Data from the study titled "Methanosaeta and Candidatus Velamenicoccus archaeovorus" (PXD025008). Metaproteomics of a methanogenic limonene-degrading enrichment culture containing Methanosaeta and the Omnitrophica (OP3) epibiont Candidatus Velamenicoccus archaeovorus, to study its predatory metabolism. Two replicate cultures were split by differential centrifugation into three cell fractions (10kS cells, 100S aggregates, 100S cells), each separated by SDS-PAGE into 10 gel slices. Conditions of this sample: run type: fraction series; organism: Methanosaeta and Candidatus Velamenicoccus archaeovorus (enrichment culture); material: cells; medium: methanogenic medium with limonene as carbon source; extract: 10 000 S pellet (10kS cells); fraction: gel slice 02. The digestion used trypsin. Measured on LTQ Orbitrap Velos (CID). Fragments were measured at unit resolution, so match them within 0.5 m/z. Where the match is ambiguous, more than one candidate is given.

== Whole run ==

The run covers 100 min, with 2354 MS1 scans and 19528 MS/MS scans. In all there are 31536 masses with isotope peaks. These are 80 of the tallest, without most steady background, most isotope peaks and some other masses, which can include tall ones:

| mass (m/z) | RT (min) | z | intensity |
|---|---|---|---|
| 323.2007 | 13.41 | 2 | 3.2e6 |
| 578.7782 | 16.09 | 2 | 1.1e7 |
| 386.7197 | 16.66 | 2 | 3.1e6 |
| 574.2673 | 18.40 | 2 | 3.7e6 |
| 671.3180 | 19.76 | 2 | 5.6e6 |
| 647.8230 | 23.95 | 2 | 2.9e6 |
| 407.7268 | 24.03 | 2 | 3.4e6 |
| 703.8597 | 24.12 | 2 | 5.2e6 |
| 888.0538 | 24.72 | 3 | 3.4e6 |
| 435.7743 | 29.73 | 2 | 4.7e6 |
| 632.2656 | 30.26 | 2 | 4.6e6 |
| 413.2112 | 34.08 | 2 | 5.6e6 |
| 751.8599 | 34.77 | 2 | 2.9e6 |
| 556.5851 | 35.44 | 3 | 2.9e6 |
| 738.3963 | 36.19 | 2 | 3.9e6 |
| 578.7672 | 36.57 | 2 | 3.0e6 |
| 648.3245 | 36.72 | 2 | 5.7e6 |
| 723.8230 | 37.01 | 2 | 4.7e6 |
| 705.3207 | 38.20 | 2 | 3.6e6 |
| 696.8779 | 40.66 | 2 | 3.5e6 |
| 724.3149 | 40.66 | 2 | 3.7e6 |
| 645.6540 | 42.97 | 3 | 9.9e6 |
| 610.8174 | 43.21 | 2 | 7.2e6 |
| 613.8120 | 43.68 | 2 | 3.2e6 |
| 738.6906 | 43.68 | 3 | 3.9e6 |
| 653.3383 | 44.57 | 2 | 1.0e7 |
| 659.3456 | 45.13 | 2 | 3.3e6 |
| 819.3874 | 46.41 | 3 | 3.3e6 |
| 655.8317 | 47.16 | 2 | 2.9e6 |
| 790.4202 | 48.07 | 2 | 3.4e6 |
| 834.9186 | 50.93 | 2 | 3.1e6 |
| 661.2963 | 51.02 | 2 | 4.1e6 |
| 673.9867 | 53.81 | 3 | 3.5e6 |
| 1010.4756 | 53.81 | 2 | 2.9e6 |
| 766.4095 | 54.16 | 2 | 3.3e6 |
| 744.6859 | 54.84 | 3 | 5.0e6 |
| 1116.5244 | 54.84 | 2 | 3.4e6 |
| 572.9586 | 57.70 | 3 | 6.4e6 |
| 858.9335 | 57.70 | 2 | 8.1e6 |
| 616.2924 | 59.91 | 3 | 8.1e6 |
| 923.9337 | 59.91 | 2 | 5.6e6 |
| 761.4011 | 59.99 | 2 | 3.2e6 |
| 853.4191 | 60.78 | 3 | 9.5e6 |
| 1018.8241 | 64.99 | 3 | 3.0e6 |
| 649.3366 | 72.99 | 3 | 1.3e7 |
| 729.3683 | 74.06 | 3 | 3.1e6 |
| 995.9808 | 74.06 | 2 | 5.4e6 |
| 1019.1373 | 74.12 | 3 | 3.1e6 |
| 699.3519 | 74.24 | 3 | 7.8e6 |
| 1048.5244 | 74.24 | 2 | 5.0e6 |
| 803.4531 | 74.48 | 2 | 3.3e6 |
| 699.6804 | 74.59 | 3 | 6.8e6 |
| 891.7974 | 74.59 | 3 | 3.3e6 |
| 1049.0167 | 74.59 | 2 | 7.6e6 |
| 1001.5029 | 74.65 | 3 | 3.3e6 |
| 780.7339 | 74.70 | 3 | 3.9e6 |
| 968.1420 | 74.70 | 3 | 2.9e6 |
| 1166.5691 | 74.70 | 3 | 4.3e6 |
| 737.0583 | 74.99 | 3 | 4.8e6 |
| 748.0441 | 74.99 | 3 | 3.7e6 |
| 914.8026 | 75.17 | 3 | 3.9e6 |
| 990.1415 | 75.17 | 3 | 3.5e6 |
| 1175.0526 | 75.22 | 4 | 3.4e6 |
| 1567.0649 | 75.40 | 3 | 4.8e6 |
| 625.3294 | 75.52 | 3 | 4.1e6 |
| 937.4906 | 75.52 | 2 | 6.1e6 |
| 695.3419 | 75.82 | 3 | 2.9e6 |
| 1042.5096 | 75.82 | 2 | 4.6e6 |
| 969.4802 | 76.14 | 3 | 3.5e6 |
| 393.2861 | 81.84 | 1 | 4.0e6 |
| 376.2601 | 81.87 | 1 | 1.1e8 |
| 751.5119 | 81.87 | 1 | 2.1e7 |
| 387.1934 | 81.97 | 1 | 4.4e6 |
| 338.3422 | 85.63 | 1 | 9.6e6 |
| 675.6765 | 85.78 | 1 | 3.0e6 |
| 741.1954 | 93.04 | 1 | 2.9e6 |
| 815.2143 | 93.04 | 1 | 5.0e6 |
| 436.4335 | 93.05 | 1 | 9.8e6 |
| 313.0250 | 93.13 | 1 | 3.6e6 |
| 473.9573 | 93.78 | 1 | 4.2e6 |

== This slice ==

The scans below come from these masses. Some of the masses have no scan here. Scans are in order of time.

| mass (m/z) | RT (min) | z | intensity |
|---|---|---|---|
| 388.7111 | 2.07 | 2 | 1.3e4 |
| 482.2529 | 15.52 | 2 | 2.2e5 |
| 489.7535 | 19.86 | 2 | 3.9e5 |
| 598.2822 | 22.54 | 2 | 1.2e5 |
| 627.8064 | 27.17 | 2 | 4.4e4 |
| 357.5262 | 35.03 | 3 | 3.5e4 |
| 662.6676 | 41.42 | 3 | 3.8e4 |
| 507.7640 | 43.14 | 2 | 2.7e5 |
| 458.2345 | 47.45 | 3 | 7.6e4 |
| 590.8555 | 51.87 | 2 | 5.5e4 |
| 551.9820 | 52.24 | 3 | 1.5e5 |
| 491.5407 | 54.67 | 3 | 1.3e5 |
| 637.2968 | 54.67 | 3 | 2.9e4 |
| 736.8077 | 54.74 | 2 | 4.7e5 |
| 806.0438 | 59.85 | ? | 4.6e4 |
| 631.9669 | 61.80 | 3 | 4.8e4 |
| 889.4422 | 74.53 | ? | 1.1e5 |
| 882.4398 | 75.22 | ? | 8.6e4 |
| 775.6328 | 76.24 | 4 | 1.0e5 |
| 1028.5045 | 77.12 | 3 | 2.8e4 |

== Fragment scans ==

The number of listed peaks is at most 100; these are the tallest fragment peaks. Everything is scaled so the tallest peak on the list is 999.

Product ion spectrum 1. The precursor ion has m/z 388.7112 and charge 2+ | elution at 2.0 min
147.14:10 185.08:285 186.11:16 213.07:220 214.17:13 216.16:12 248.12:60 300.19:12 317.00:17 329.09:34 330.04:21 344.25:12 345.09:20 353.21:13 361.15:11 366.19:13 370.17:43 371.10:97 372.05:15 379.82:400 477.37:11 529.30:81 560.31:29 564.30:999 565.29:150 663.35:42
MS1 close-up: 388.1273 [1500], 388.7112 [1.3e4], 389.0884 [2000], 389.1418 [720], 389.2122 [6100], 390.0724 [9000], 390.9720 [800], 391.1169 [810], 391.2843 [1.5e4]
Fragment ions: 147.14: y1 +K, 248.12: y2 +T, 564.30: y5 +SND, 663.35: y6 +V, 213.07: b2 +LV, 529.30: b5 +SND, 185.08: a2, 379.82: p-18(2+), 565.29: y5 iso1
Peptide: LVSNDTK
Conf.: 99%

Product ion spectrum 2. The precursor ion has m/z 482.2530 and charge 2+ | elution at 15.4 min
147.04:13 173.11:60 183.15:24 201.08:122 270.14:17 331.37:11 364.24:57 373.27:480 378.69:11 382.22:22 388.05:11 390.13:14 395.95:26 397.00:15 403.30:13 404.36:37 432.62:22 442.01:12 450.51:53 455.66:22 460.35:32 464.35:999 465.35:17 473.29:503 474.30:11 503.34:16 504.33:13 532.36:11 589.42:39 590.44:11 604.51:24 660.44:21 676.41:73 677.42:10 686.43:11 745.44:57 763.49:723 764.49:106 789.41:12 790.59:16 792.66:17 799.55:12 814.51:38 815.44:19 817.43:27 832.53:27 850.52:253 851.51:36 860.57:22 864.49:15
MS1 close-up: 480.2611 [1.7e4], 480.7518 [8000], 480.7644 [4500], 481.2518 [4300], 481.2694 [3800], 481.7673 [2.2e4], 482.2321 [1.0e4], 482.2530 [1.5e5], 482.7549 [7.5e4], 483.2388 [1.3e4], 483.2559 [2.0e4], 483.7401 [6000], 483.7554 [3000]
Fragment ions: 460.35: y4, 589.42: y5 +E, 763.49: y7 +SS, 382.22: y7(2+), 850.52: y8 +S, 201.08: b2 +IS, 817.43: b8, 745.44: y7-18, 373.27: y7-18(2+), 832.53: y8-18, 183.15: b2-18, 173.11: a2, 473.29: p-18(2+), 590.44: y5 iso1, 764.49: y7 iso1, 851.51: y8 iso1
Peptide: ISSSEEAIK
Conf.: 99%

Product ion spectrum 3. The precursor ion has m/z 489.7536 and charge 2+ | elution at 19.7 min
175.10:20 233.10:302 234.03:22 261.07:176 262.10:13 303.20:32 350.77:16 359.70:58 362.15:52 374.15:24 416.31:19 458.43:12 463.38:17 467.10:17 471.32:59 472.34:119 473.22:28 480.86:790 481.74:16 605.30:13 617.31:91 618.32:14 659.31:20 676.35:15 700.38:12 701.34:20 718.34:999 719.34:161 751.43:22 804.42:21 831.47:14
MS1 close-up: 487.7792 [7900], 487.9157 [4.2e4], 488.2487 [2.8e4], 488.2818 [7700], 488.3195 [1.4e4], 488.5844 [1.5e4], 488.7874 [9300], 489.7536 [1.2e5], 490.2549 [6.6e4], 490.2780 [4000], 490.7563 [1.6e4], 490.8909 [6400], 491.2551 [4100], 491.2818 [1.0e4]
Fragment ions: 175.10: y1 +R, 303.20: y2 +Q, 374.15: y3 +A, 617.31: y5 +EN, 718.34: y6 +T, 359.70: y6(2+), 261.07: b2 +FI, 362.15: b3 +T, 605.30: b5 +EN, 676.35: b6 +A, 804.42: b7 +Q, 471.32: y4-17, 233.10: a2, 480.86: p-18(2+), 618.32: y5 iso1, 719.34: y6 iso1
Peptide: FITENAQR
Conf.: 99%

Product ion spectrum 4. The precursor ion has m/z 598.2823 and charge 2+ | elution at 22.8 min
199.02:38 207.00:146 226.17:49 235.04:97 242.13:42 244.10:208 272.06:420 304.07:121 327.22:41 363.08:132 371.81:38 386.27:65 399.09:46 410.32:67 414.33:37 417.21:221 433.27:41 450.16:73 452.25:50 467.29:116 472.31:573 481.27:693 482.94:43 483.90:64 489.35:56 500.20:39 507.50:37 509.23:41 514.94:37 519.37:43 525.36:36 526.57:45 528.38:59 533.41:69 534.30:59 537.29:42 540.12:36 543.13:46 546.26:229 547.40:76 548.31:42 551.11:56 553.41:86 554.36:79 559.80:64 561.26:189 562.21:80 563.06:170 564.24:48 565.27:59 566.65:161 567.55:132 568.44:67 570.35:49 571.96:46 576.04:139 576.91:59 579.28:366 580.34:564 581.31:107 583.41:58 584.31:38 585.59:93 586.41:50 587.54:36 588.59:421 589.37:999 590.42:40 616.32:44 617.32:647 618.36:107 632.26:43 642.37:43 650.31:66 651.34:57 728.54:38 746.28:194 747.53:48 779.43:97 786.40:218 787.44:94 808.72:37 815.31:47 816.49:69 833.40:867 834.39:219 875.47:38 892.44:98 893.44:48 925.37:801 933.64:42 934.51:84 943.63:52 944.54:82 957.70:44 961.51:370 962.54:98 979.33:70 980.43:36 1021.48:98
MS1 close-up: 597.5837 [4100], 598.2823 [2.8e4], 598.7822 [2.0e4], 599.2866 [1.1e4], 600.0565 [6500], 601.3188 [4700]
Fragment ions: 304.07: y2 +ER, 417.21: y3 +L, 546.26: y4 +E, 617.32: y5 +A, 746.28: y6 +E, 833.40: y7 +S, 961.51: y8 +Q, 481.27: y8(2+), 563.06: y9(2+) +Y, 235.04: b2 +AY, 363.08: b3 +Q, 450.16: b4 +S, 579.28: b5 +E, 650.31: b6 +A, 779.43: b7 +E, 892.44: b8 +L, 1021.48: b9 +E, 815.31: y7-18, 433.27: b4-17, 561.26: b5-18, 632.26: b6-18, 207.00: a2, 589.37: p-18(2+), 547.40: y4 iso1, 618.36: y5 iso1, 834.39: y7 iso1, 893.44: b8 iso1, 962.54: y8 iso1
Peptide: AYQSEAELER
Conf.: 99%

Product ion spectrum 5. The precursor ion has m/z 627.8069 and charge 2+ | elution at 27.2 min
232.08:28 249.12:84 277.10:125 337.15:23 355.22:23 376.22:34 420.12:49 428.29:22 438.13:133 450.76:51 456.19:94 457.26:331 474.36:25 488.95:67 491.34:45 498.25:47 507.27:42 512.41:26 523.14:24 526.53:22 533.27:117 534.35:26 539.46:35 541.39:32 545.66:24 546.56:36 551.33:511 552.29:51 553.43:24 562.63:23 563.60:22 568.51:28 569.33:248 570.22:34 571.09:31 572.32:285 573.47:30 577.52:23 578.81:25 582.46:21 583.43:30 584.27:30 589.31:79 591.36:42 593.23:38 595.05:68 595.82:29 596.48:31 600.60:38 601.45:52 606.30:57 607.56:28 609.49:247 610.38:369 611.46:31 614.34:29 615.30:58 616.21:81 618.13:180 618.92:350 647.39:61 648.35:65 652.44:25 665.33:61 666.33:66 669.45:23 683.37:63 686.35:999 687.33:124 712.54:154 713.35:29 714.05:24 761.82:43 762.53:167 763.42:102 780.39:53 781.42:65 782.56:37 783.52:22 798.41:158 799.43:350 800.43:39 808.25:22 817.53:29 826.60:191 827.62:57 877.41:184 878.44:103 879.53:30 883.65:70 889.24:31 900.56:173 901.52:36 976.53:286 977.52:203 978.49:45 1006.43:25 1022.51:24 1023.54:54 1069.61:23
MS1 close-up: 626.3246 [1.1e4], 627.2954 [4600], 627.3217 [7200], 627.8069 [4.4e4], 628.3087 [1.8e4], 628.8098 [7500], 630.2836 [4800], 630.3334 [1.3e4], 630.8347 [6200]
Fragment ions: no ion series assigned
Peptide: not identified

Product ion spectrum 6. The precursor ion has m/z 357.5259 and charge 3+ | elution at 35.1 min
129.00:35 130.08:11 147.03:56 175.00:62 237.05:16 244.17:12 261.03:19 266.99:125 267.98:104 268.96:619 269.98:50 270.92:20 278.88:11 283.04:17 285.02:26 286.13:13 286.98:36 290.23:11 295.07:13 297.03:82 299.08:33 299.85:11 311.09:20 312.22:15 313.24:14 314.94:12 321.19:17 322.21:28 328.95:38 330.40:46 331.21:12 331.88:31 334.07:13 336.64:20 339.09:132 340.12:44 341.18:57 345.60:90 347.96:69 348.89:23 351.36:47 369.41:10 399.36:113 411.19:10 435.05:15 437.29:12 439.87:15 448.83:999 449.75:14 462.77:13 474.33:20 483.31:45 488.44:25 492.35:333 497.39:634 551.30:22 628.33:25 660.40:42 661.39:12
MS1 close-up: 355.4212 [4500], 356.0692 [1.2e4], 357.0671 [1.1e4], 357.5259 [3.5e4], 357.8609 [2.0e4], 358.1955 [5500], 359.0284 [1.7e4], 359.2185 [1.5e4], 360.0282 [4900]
Fragment ions: 474.33: y4, 660.40: y5 +W, 399.36: y6(2+) +H, 448.83: y7(2+) +V, 492.35: y8(2+) +S, 175.00: b2 +SS, 299.08: b5(2+) +VHW, 341.18: y3-18, 661.39: y5 iso1
Peptide: SSVHWDLVK
Conf.: 99%

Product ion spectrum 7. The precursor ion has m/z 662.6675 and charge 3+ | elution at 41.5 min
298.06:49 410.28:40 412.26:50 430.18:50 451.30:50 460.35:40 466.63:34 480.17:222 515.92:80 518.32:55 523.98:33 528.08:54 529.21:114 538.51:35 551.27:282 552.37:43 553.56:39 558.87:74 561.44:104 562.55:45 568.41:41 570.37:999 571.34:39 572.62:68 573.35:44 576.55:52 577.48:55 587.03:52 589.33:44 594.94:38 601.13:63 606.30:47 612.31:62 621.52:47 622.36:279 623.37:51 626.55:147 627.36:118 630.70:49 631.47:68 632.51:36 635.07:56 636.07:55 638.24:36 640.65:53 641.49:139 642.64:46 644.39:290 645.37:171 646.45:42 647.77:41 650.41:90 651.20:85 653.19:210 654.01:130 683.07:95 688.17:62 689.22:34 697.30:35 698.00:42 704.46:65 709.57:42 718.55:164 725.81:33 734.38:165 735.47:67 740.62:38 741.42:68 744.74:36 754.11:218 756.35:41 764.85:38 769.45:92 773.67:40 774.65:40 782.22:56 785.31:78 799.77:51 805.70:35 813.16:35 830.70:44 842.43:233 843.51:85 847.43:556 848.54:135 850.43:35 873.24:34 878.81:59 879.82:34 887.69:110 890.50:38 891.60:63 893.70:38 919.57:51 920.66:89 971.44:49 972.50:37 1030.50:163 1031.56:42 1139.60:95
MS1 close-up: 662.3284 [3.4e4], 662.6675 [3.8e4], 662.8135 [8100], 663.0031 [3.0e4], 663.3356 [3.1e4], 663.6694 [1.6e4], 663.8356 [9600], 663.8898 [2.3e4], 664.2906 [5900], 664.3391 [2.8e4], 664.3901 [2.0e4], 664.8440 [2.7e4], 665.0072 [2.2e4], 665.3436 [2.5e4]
Fragment ions: 480.17: y4, 551.27: y5 +A, 622.36: y6 +A, 785.31: y7 +Y, 842.43: y8 +G, 971.44: y9 +E, 1139.60: y11 +PA, 570.37: y11(2+), 734.38: b6, 683.07: b12(2+), 718.55: b13(2+) +A, 754.11: b14(2+) +A, 920.66: b17(2+) +GEM[Oxidation], 561.44: y11-18(2+), 552.37: y5 iso1, 623.37: y6 iso1, 735.47: b6 iso1, 843.51: y8 iso1, 972.50: y9 iso1
Peptide: LKEISYIPAEGYAAGEM[Oxidation]K
Conf.: 99%

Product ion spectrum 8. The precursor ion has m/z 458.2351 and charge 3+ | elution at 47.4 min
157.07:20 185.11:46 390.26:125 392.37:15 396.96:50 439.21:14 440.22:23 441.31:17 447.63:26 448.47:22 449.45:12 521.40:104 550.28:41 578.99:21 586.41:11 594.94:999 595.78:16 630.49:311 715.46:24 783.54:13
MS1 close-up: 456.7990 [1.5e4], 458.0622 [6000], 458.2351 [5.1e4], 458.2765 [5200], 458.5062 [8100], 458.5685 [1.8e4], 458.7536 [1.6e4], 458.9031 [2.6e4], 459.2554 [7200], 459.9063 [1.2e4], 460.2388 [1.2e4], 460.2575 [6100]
Fragment ions: 550.28: y4, 390.26: y6(2+) +TK, 447.63: y7(2+) +D, 521.40: y8(2+) +F, 594.94: y9(2+) +F, 396.96: y9(3+), 630.49: y10(2+) +A, 185.11: b2 +IA
Peptide: IAFFDTKPYDR
Conf.: 99%

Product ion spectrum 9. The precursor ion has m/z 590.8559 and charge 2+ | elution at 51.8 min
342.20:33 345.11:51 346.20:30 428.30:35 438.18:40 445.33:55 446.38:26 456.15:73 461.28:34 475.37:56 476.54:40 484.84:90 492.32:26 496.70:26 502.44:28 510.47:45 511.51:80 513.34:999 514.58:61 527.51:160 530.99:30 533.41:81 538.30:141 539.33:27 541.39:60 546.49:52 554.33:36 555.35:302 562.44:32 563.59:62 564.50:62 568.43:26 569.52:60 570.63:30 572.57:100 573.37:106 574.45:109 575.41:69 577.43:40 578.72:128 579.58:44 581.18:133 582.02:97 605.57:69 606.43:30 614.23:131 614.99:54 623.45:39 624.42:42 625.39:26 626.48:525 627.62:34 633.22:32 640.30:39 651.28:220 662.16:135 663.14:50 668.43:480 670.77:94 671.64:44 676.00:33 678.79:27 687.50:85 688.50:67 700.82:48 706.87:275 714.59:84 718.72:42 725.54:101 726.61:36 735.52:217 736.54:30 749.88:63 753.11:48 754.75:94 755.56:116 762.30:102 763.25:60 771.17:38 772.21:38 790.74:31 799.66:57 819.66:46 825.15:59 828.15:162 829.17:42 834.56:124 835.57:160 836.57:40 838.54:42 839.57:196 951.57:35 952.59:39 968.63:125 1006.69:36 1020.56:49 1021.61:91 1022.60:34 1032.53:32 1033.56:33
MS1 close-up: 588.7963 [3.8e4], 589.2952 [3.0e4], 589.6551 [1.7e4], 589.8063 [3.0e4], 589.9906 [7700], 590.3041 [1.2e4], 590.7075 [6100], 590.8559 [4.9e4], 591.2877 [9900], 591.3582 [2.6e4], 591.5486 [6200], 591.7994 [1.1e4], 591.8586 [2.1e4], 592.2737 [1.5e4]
Fragment ions: 513.34: y4, 626.48: y5 +I, 725.54: y6 +V, 839.57: y7 +N, 968.63: y8 +E, 484.84: y8(2+), 342.20: b3 +VLE, 555.35: b5 +NV, 668.43: b6 +I, 1006.69: b9 +PQI, 951.57: y8-17, 538.30: b5-17, 428.30: a4, 539.33: b5-17 iso1, 627.62: y5 iso1, 726.61: y6 iso1
Peptide: VLENVIPQIR
Conf.: 99%

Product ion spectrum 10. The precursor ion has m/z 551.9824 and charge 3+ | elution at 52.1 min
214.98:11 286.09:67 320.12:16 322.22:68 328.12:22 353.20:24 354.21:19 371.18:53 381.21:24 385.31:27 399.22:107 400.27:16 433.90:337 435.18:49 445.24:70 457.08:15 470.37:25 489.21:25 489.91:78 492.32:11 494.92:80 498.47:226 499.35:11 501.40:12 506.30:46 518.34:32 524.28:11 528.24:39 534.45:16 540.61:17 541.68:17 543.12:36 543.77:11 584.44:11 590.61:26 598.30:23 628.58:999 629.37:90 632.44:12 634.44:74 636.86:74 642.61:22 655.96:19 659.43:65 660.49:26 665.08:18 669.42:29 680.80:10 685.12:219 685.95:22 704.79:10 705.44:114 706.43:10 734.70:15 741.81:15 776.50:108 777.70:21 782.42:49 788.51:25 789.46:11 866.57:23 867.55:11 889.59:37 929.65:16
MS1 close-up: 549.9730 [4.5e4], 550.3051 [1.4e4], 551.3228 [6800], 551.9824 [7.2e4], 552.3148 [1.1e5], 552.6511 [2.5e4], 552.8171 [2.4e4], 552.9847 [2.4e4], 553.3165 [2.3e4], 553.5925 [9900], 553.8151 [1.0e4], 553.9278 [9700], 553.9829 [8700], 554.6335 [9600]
Fragment ions: 866.57: y8, 433.90: y8(2+), 498.47: y9(2+) +E, 628.58: y11(2+) +FL, 685.12: y12(2+) +L, 494.92: y13(3+) +L, 286.09: b3 +GDL, 399.22: b4 +L, 659.43: b6 +FL, 788.51: b7 +E, 381.21: b4-18, 528.24: b5-18, 400.27: b4 iso1, 660.49: b6 iso1, 789.46: b7 iso1, 867.55: y8 iso1
Peptide: GDLLFLEPGQAKPIR
Conf.: 99%

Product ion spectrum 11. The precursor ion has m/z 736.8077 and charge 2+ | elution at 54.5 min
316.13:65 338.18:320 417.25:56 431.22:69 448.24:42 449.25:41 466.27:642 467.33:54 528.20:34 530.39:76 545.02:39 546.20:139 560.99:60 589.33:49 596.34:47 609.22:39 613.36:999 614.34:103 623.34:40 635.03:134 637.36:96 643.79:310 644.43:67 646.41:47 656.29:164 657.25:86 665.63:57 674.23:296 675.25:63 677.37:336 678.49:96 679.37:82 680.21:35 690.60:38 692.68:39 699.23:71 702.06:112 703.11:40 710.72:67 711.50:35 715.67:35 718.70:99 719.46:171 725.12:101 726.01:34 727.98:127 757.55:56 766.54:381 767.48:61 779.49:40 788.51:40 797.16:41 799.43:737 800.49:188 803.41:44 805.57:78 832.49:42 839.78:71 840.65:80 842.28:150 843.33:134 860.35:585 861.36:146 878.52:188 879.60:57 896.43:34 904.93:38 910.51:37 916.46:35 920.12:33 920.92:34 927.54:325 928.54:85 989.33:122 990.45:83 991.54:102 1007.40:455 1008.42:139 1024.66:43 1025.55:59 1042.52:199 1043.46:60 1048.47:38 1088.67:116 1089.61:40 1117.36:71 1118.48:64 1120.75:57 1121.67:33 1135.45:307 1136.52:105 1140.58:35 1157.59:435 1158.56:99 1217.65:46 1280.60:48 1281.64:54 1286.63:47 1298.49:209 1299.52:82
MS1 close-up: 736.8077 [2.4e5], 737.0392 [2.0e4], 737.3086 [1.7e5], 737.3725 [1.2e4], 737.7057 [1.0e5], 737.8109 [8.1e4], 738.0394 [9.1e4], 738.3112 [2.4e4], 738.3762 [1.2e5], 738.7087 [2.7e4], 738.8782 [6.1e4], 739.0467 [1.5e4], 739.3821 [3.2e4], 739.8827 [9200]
Fragment ions: 338.18: y2 +YR, 466.27: y3 +Q, 613.36: y4 +F, 799.43: y5 +W, 927.54: y6 +Q, 1042.52: y7 +D, 1157.59: y8 +D, 1286.63: y9 +E, 643.79: y9(2+), 316.13: b3 +DAE, 431.22: b4 +D, 546.20: b5 +D, 674.23: b6 +Q, 860.35: b7 +W, 1007.40: b8 +F, 1135.45: b9 +Q, 1298.49: b10 +Y, 448.24: y3-18, 596.34: y4-17, 910.51: y6-17, 1025.55: y7-17, 1140.58: y8-17, 528.20: b5-18, 656.29: b6-18, 842.28: b7-18, 989.33: b8-18, 1117.36: b9-18, 1280.60: b10-18, 727.98: p-18(2+), 467.33: y3 iso1, 614.34: y4 iso1, 675.25: b6 iso1, 800.49: y5 iso1, 861.36: b7 iso1, 928.54: y6 iso1, 990.45: b8-18 iso1, 1008.42: b8 iso1, 1043.46: y7 iso1, 1136.52: b9 iso1, 1158.56: y8 iso1, 1299.52: b10 iso1
Peptide: DAEDDQWFQYR
Conf.: 99%

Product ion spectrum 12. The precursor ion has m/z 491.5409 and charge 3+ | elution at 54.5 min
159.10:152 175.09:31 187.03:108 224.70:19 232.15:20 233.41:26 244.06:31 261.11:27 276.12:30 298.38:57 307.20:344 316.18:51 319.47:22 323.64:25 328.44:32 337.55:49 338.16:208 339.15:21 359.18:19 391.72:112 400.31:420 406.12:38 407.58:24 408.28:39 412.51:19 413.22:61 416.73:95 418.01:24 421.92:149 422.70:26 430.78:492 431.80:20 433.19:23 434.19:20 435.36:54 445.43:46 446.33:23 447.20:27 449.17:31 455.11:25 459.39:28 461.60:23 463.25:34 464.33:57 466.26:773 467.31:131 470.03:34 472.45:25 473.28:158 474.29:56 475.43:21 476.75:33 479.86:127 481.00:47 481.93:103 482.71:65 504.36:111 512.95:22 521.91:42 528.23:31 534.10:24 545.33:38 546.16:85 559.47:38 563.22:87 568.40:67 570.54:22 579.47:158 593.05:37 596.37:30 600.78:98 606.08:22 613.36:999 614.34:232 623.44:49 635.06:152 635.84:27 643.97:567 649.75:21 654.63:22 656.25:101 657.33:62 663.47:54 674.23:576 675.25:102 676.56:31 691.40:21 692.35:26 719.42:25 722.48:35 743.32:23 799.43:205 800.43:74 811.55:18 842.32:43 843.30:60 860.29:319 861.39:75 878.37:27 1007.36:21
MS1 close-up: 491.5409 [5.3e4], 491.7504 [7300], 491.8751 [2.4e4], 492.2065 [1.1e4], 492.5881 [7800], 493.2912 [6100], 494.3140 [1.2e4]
Same neutral mass as scan 11, in a different charge state and at about the same time. Shared peaks include that scan's b6, b7, b8, y2, y3, y4, y5 and y9(2+).
Fragment ions: 175.09: y1 +R, 338.16: y2 +Y, 466.26: y3 +Q, 613.36: y4 +F, 307.20: y4(2+), 799.43: y5 +W, 400.31: y5(2+), 579.47: y8(2+) +DDQ, 643.97: y9(2+) +E, 187.03: b2 +DA, 316.18: b3 +E, 546.16: b5 +DD, 674.23: b6 +Q, 860.29: b7 +W, 430.78: b7(2+), 1007.36: b8 +F, 504.36: b8(2+), 656.25: b6-18, 421.92: b7-18(2+), 159.10: Imm-W, 467.31: y3 iso1, 614.34: y4 iso1, 675.25: b6 iso1, 800.43: y5 iso1, 861.39: b7 iso1
Peptide: DAEDDQWFQYR
Conf.: 99%

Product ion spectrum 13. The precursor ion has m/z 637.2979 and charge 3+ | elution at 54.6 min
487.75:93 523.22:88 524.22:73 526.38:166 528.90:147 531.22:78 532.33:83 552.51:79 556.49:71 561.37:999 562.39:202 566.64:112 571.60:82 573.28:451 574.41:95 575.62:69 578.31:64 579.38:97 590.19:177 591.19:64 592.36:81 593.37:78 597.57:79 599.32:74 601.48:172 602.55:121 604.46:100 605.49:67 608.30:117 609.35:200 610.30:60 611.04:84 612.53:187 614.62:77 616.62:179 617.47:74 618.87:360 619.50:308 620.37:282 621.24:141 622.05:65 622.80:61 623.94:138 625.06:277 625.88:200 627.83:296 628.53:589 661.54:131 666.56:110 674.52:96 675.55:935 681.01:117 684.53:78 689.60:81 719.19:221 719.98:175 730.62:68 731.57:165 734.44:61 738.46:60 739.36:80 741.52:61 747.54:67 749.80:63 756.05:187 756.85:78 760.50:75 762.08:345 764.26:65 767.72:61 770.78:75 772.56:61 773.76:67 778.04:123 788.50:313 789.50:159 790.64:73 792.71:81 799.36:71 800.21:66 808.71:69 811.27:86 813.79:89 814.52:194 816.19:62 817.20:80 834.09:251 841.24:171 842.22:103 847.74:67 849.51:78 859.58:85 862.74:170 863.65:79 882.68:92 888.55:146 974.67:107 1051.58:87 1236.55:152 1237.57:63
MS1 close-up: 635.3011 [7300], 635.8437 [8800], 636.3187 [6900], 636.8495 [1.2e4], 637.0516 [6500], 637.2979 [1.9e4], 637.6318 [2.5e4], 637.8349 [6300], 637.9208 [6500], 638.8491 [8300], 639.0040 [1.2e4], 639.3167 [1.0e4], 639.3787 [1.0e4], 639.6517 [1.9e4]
Fragment ions: 561.37: y5, 731.57: y7 +GI, 788.50: y8 +G, 859.58: y9 +A, 888.55: b7, 1051.58: b8 +Y, 526.38: b8(2+), 590.19: b10(2+) +AG, 1236.55: b11 +G, 618.87: b11(2+), 675.55: b12(2+) +I, 882.68: b16(2+), 674.52: y6 or y13-18(2+), 562.39: y5 iso1, 789.50: y8 iso1, 1237.57: b11 iso1
Peptide: HFMEDLDYAGGIPAVM[Oxidation]K
Conf.: 99%

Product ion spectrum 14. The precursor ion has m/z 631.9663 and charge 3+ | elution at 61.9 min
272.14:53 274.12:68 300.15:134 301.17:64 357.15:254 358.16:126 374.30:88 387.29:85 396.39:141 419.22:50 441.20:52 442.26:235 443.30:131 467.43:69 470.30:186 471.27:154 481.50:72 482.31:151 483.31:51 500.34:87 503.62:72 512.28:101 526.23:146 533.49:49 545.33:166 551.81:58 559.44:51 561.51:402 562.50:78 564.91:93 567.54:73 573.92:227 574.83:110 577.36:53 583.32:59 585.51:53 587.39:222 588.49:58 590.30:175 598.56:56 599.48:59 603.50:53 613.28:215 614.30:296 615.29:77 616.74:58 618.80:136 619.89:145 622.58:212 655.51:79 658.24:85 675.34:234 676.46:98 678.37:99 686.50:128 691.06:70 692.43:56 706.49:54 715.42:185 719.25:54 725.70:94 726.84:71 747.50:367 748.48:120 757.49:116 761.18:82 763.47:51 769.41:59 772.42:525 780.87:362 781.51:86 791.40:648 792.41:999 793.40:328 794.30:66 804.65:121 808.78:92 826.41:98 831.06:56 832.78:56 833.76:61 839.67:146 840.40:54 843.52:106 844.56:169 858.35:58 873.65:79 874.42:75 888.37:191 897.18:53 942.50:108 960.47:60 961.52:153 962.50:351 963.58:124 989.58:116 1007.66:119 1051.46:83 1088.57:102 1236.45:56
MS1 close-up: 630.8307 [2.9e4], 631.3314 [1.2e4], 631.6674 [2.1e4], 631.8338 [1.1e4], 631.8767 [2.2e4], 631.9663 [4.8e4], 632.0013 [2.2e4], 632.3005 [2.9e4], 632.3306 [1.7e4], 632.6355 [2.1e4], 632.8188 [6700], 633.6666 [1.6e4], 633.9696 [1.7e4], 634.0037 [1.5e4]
Relative to scan 13, the neutral mass is about 15.99 Da lighter. The peaks in common include that scan's b7, b8, b8(2+), b10(2+), b11 and b11(2+). Moved by the same mass: that scan's y5 to 545.33, y7 to 715.42, y8 to 772.42, y9 to 843.52.
Fragment ions: 545.33: y5, 715.42: y7 +GI, 772.42: y8 +G, 843.52: y9 +A, 561.51: y11(2+) +DY, 888.37: b7, 1051.46: b8 +Y, 526.23: b8(2+), 590.30: b10(2+) +AG, 1236.45: b11 +G, 618.80: b11(2+), 675.34: b12(2+) or y13(2+)
Peptide: HFMEDLDYAGGIPAVMK
Conf.: 99%

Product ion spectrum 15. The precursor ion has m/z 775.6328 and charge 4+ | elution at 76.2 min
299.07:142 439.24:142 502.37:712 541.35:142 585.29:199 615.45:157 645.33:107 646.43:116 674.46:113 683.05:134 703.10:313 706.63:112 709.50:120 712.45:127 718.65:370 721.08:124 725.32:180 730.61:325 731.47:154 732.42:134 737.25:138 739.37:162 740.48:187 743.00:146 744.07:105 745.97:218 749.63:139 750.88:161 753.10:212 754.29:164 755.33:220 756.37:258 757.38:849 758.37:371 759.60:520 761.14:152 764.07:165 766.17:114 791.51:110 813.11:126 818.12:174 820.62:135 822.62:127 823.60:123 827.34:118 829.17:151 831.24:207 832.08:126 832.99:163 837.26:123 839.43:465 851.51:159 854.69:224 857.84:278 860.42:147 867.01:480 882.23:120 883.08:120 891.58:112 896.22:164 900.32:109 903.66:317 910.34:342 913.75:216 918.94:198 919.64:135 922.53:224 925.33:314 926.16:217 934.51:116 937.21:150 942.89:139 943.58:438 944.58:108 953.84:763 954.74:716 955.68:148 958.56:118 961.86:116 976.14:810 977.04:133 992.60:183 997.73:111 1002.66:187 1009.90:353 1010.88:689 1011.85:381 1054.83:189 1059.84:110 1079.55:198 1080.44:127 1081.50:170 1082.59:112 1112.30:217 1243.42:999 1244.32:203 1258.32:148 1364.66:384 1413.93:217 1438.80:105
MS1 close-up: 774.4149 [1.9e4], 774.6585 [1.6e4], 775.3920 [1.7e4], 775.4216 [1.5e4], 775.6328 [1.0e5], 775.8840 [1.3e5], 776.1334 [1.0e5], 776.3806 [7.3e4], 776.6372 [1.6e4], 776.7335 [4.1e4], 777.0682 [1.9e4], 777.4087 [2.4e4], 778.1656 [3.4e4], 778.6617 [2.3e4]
Fragment ions: 502.37: y4, 615.45: y5 +I, 730.61: y6 +D, 992.60: y8 +DM[Oxidation], 1079.55: y9 +S, 718.65: y12(2+) +KDI, 896.22: y15(2+) +EII, 953.84: y16(2+) +D, 1009.90: y17(2+) +L, 1059.84: y18(2+) +V, 1258.32: y22(2+), 839.43: y22(3+), 925.33: y24(3+) +EE, 585.29: b4, 854.69: b7 +PAT, 1081.50: b9 +QV, 1438.80: b12 +LDE, 832.99: b14(2+) +II, 1054.83: b18(2+), 1112.30: b19(2+) +D, 1243.42: b21(2+) +M[Oxidation]D, 1413.93: b24(2+) +IEV, 731.47: y6 iso1, 1080.44: y9 iso1, 1082.59: b9 iso1
Peptide: YYEEPATQVLDEIIKDISDM[Oxidation]DIEVVR
Conf.: 99%

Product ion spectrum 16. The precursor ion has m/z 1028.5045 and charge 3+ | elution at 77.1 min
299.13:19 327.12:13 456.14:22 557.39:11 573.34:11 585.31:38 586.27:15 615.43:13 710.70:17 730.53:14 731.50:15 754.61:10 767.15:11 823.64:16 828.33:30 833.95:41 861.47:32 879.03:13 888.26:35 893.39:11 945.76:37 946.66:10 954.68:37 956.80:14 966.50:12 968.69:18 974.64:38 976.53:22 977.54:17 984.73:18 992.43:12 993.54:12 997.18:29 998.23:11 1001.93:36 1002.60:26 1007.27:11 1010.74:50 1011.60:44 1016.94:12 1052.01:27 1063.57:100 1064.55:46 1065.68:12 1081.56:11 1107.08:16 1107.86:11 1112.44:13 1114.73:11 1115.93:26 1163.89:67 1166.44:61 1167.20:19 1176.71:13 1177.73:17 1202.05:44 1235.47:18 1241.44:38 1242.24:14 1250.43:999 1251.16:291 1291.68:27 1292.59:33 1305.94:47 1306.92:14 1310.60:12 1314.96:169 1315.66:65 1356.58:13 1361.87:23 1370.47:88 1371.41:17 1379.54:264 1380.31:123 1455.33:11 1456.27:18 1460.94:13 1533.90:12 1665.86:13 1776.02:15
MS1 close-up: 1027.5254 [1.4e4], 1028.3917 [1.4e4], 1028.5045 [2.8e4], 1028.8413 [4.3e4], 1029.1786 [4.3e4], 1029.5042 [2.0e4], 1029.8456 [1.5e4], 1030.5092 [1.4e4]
Against scan 15, the neutral mass is about 16.01 Da lighter. Recurring here: scan 15's b4. Moved by the same mass, divided by the ion's charge: that scan's y8 to 976.53, y9 to 1063.57, y18(2+) to 1052.01, y22(2+) to 1250.43, y22(3+) to 833.95.
Fragment ions: 861.47: y7, 976.53: y8 +D, 1063.57: y9 +S, 1052.01: y18(2+), 1115.93: y19(2+) +Q, 1166.44: y20(2+) +T, 1202.05: y21(2+) +A, 1250.43: y22(2+) +P, 833.95: y22(3+), 1314.96: y23(2+) +E, 1379.54: y24(2+) +E, 456.14: b3 +YYE, 585.31: b4 +E, 954.68: b16(2+), 1241.44: y22-18(2+), 1305.94: y23-18(2+), 1370.47: y24-18(2+), 1292.59: b11-17, 586.27: b4 iso1
Peptide: YYEEPATQVLDEIIKDISDMDIEVVR
Conf.: 99%

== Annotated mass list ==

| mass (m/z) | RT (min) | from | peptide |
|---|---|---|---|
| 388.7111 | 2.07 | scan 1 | LVSNDTK |
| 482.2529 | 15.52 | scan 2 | ISSSEEAIK |
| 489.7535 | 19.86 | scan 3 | FITENAQR |
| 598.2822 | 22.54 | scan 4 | AYQSEAELER |
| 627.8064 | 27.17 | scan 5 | unknown |
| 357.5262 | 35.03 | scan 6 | SSVHWDLVK |
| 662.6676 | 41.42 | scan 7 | LKEISYIPAEGYAAGEM[Oxidation]K |
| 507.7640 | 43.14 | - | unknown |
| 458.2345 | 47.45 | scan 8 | IAFFDTKPYDR |
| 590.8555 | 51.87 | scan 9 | VLENVIPQIR |
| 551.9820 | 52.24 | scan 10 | GDLLFLEPGQAKPIR |
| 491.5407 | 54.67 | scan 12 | DAEDDQWFQYR |
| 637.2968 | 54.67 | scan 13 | HFMEDLDYAGGIPAVM[Oxidation]K |
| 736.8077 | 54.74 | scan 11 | DAEDDQWFQYR |
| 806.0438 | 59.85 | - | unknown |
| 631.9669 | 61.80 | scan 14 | HFMEDLDYAGGIPAVMK |
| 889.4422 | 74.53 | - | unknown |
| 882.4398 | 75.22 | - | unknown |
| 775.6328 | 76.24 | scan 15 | YYEEPATQVLDEIIKDISDM[Oxidation]DIEVVR |
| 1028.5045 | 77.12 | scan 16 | YYEEPATQVLDEIIKDISDMDIEVVR |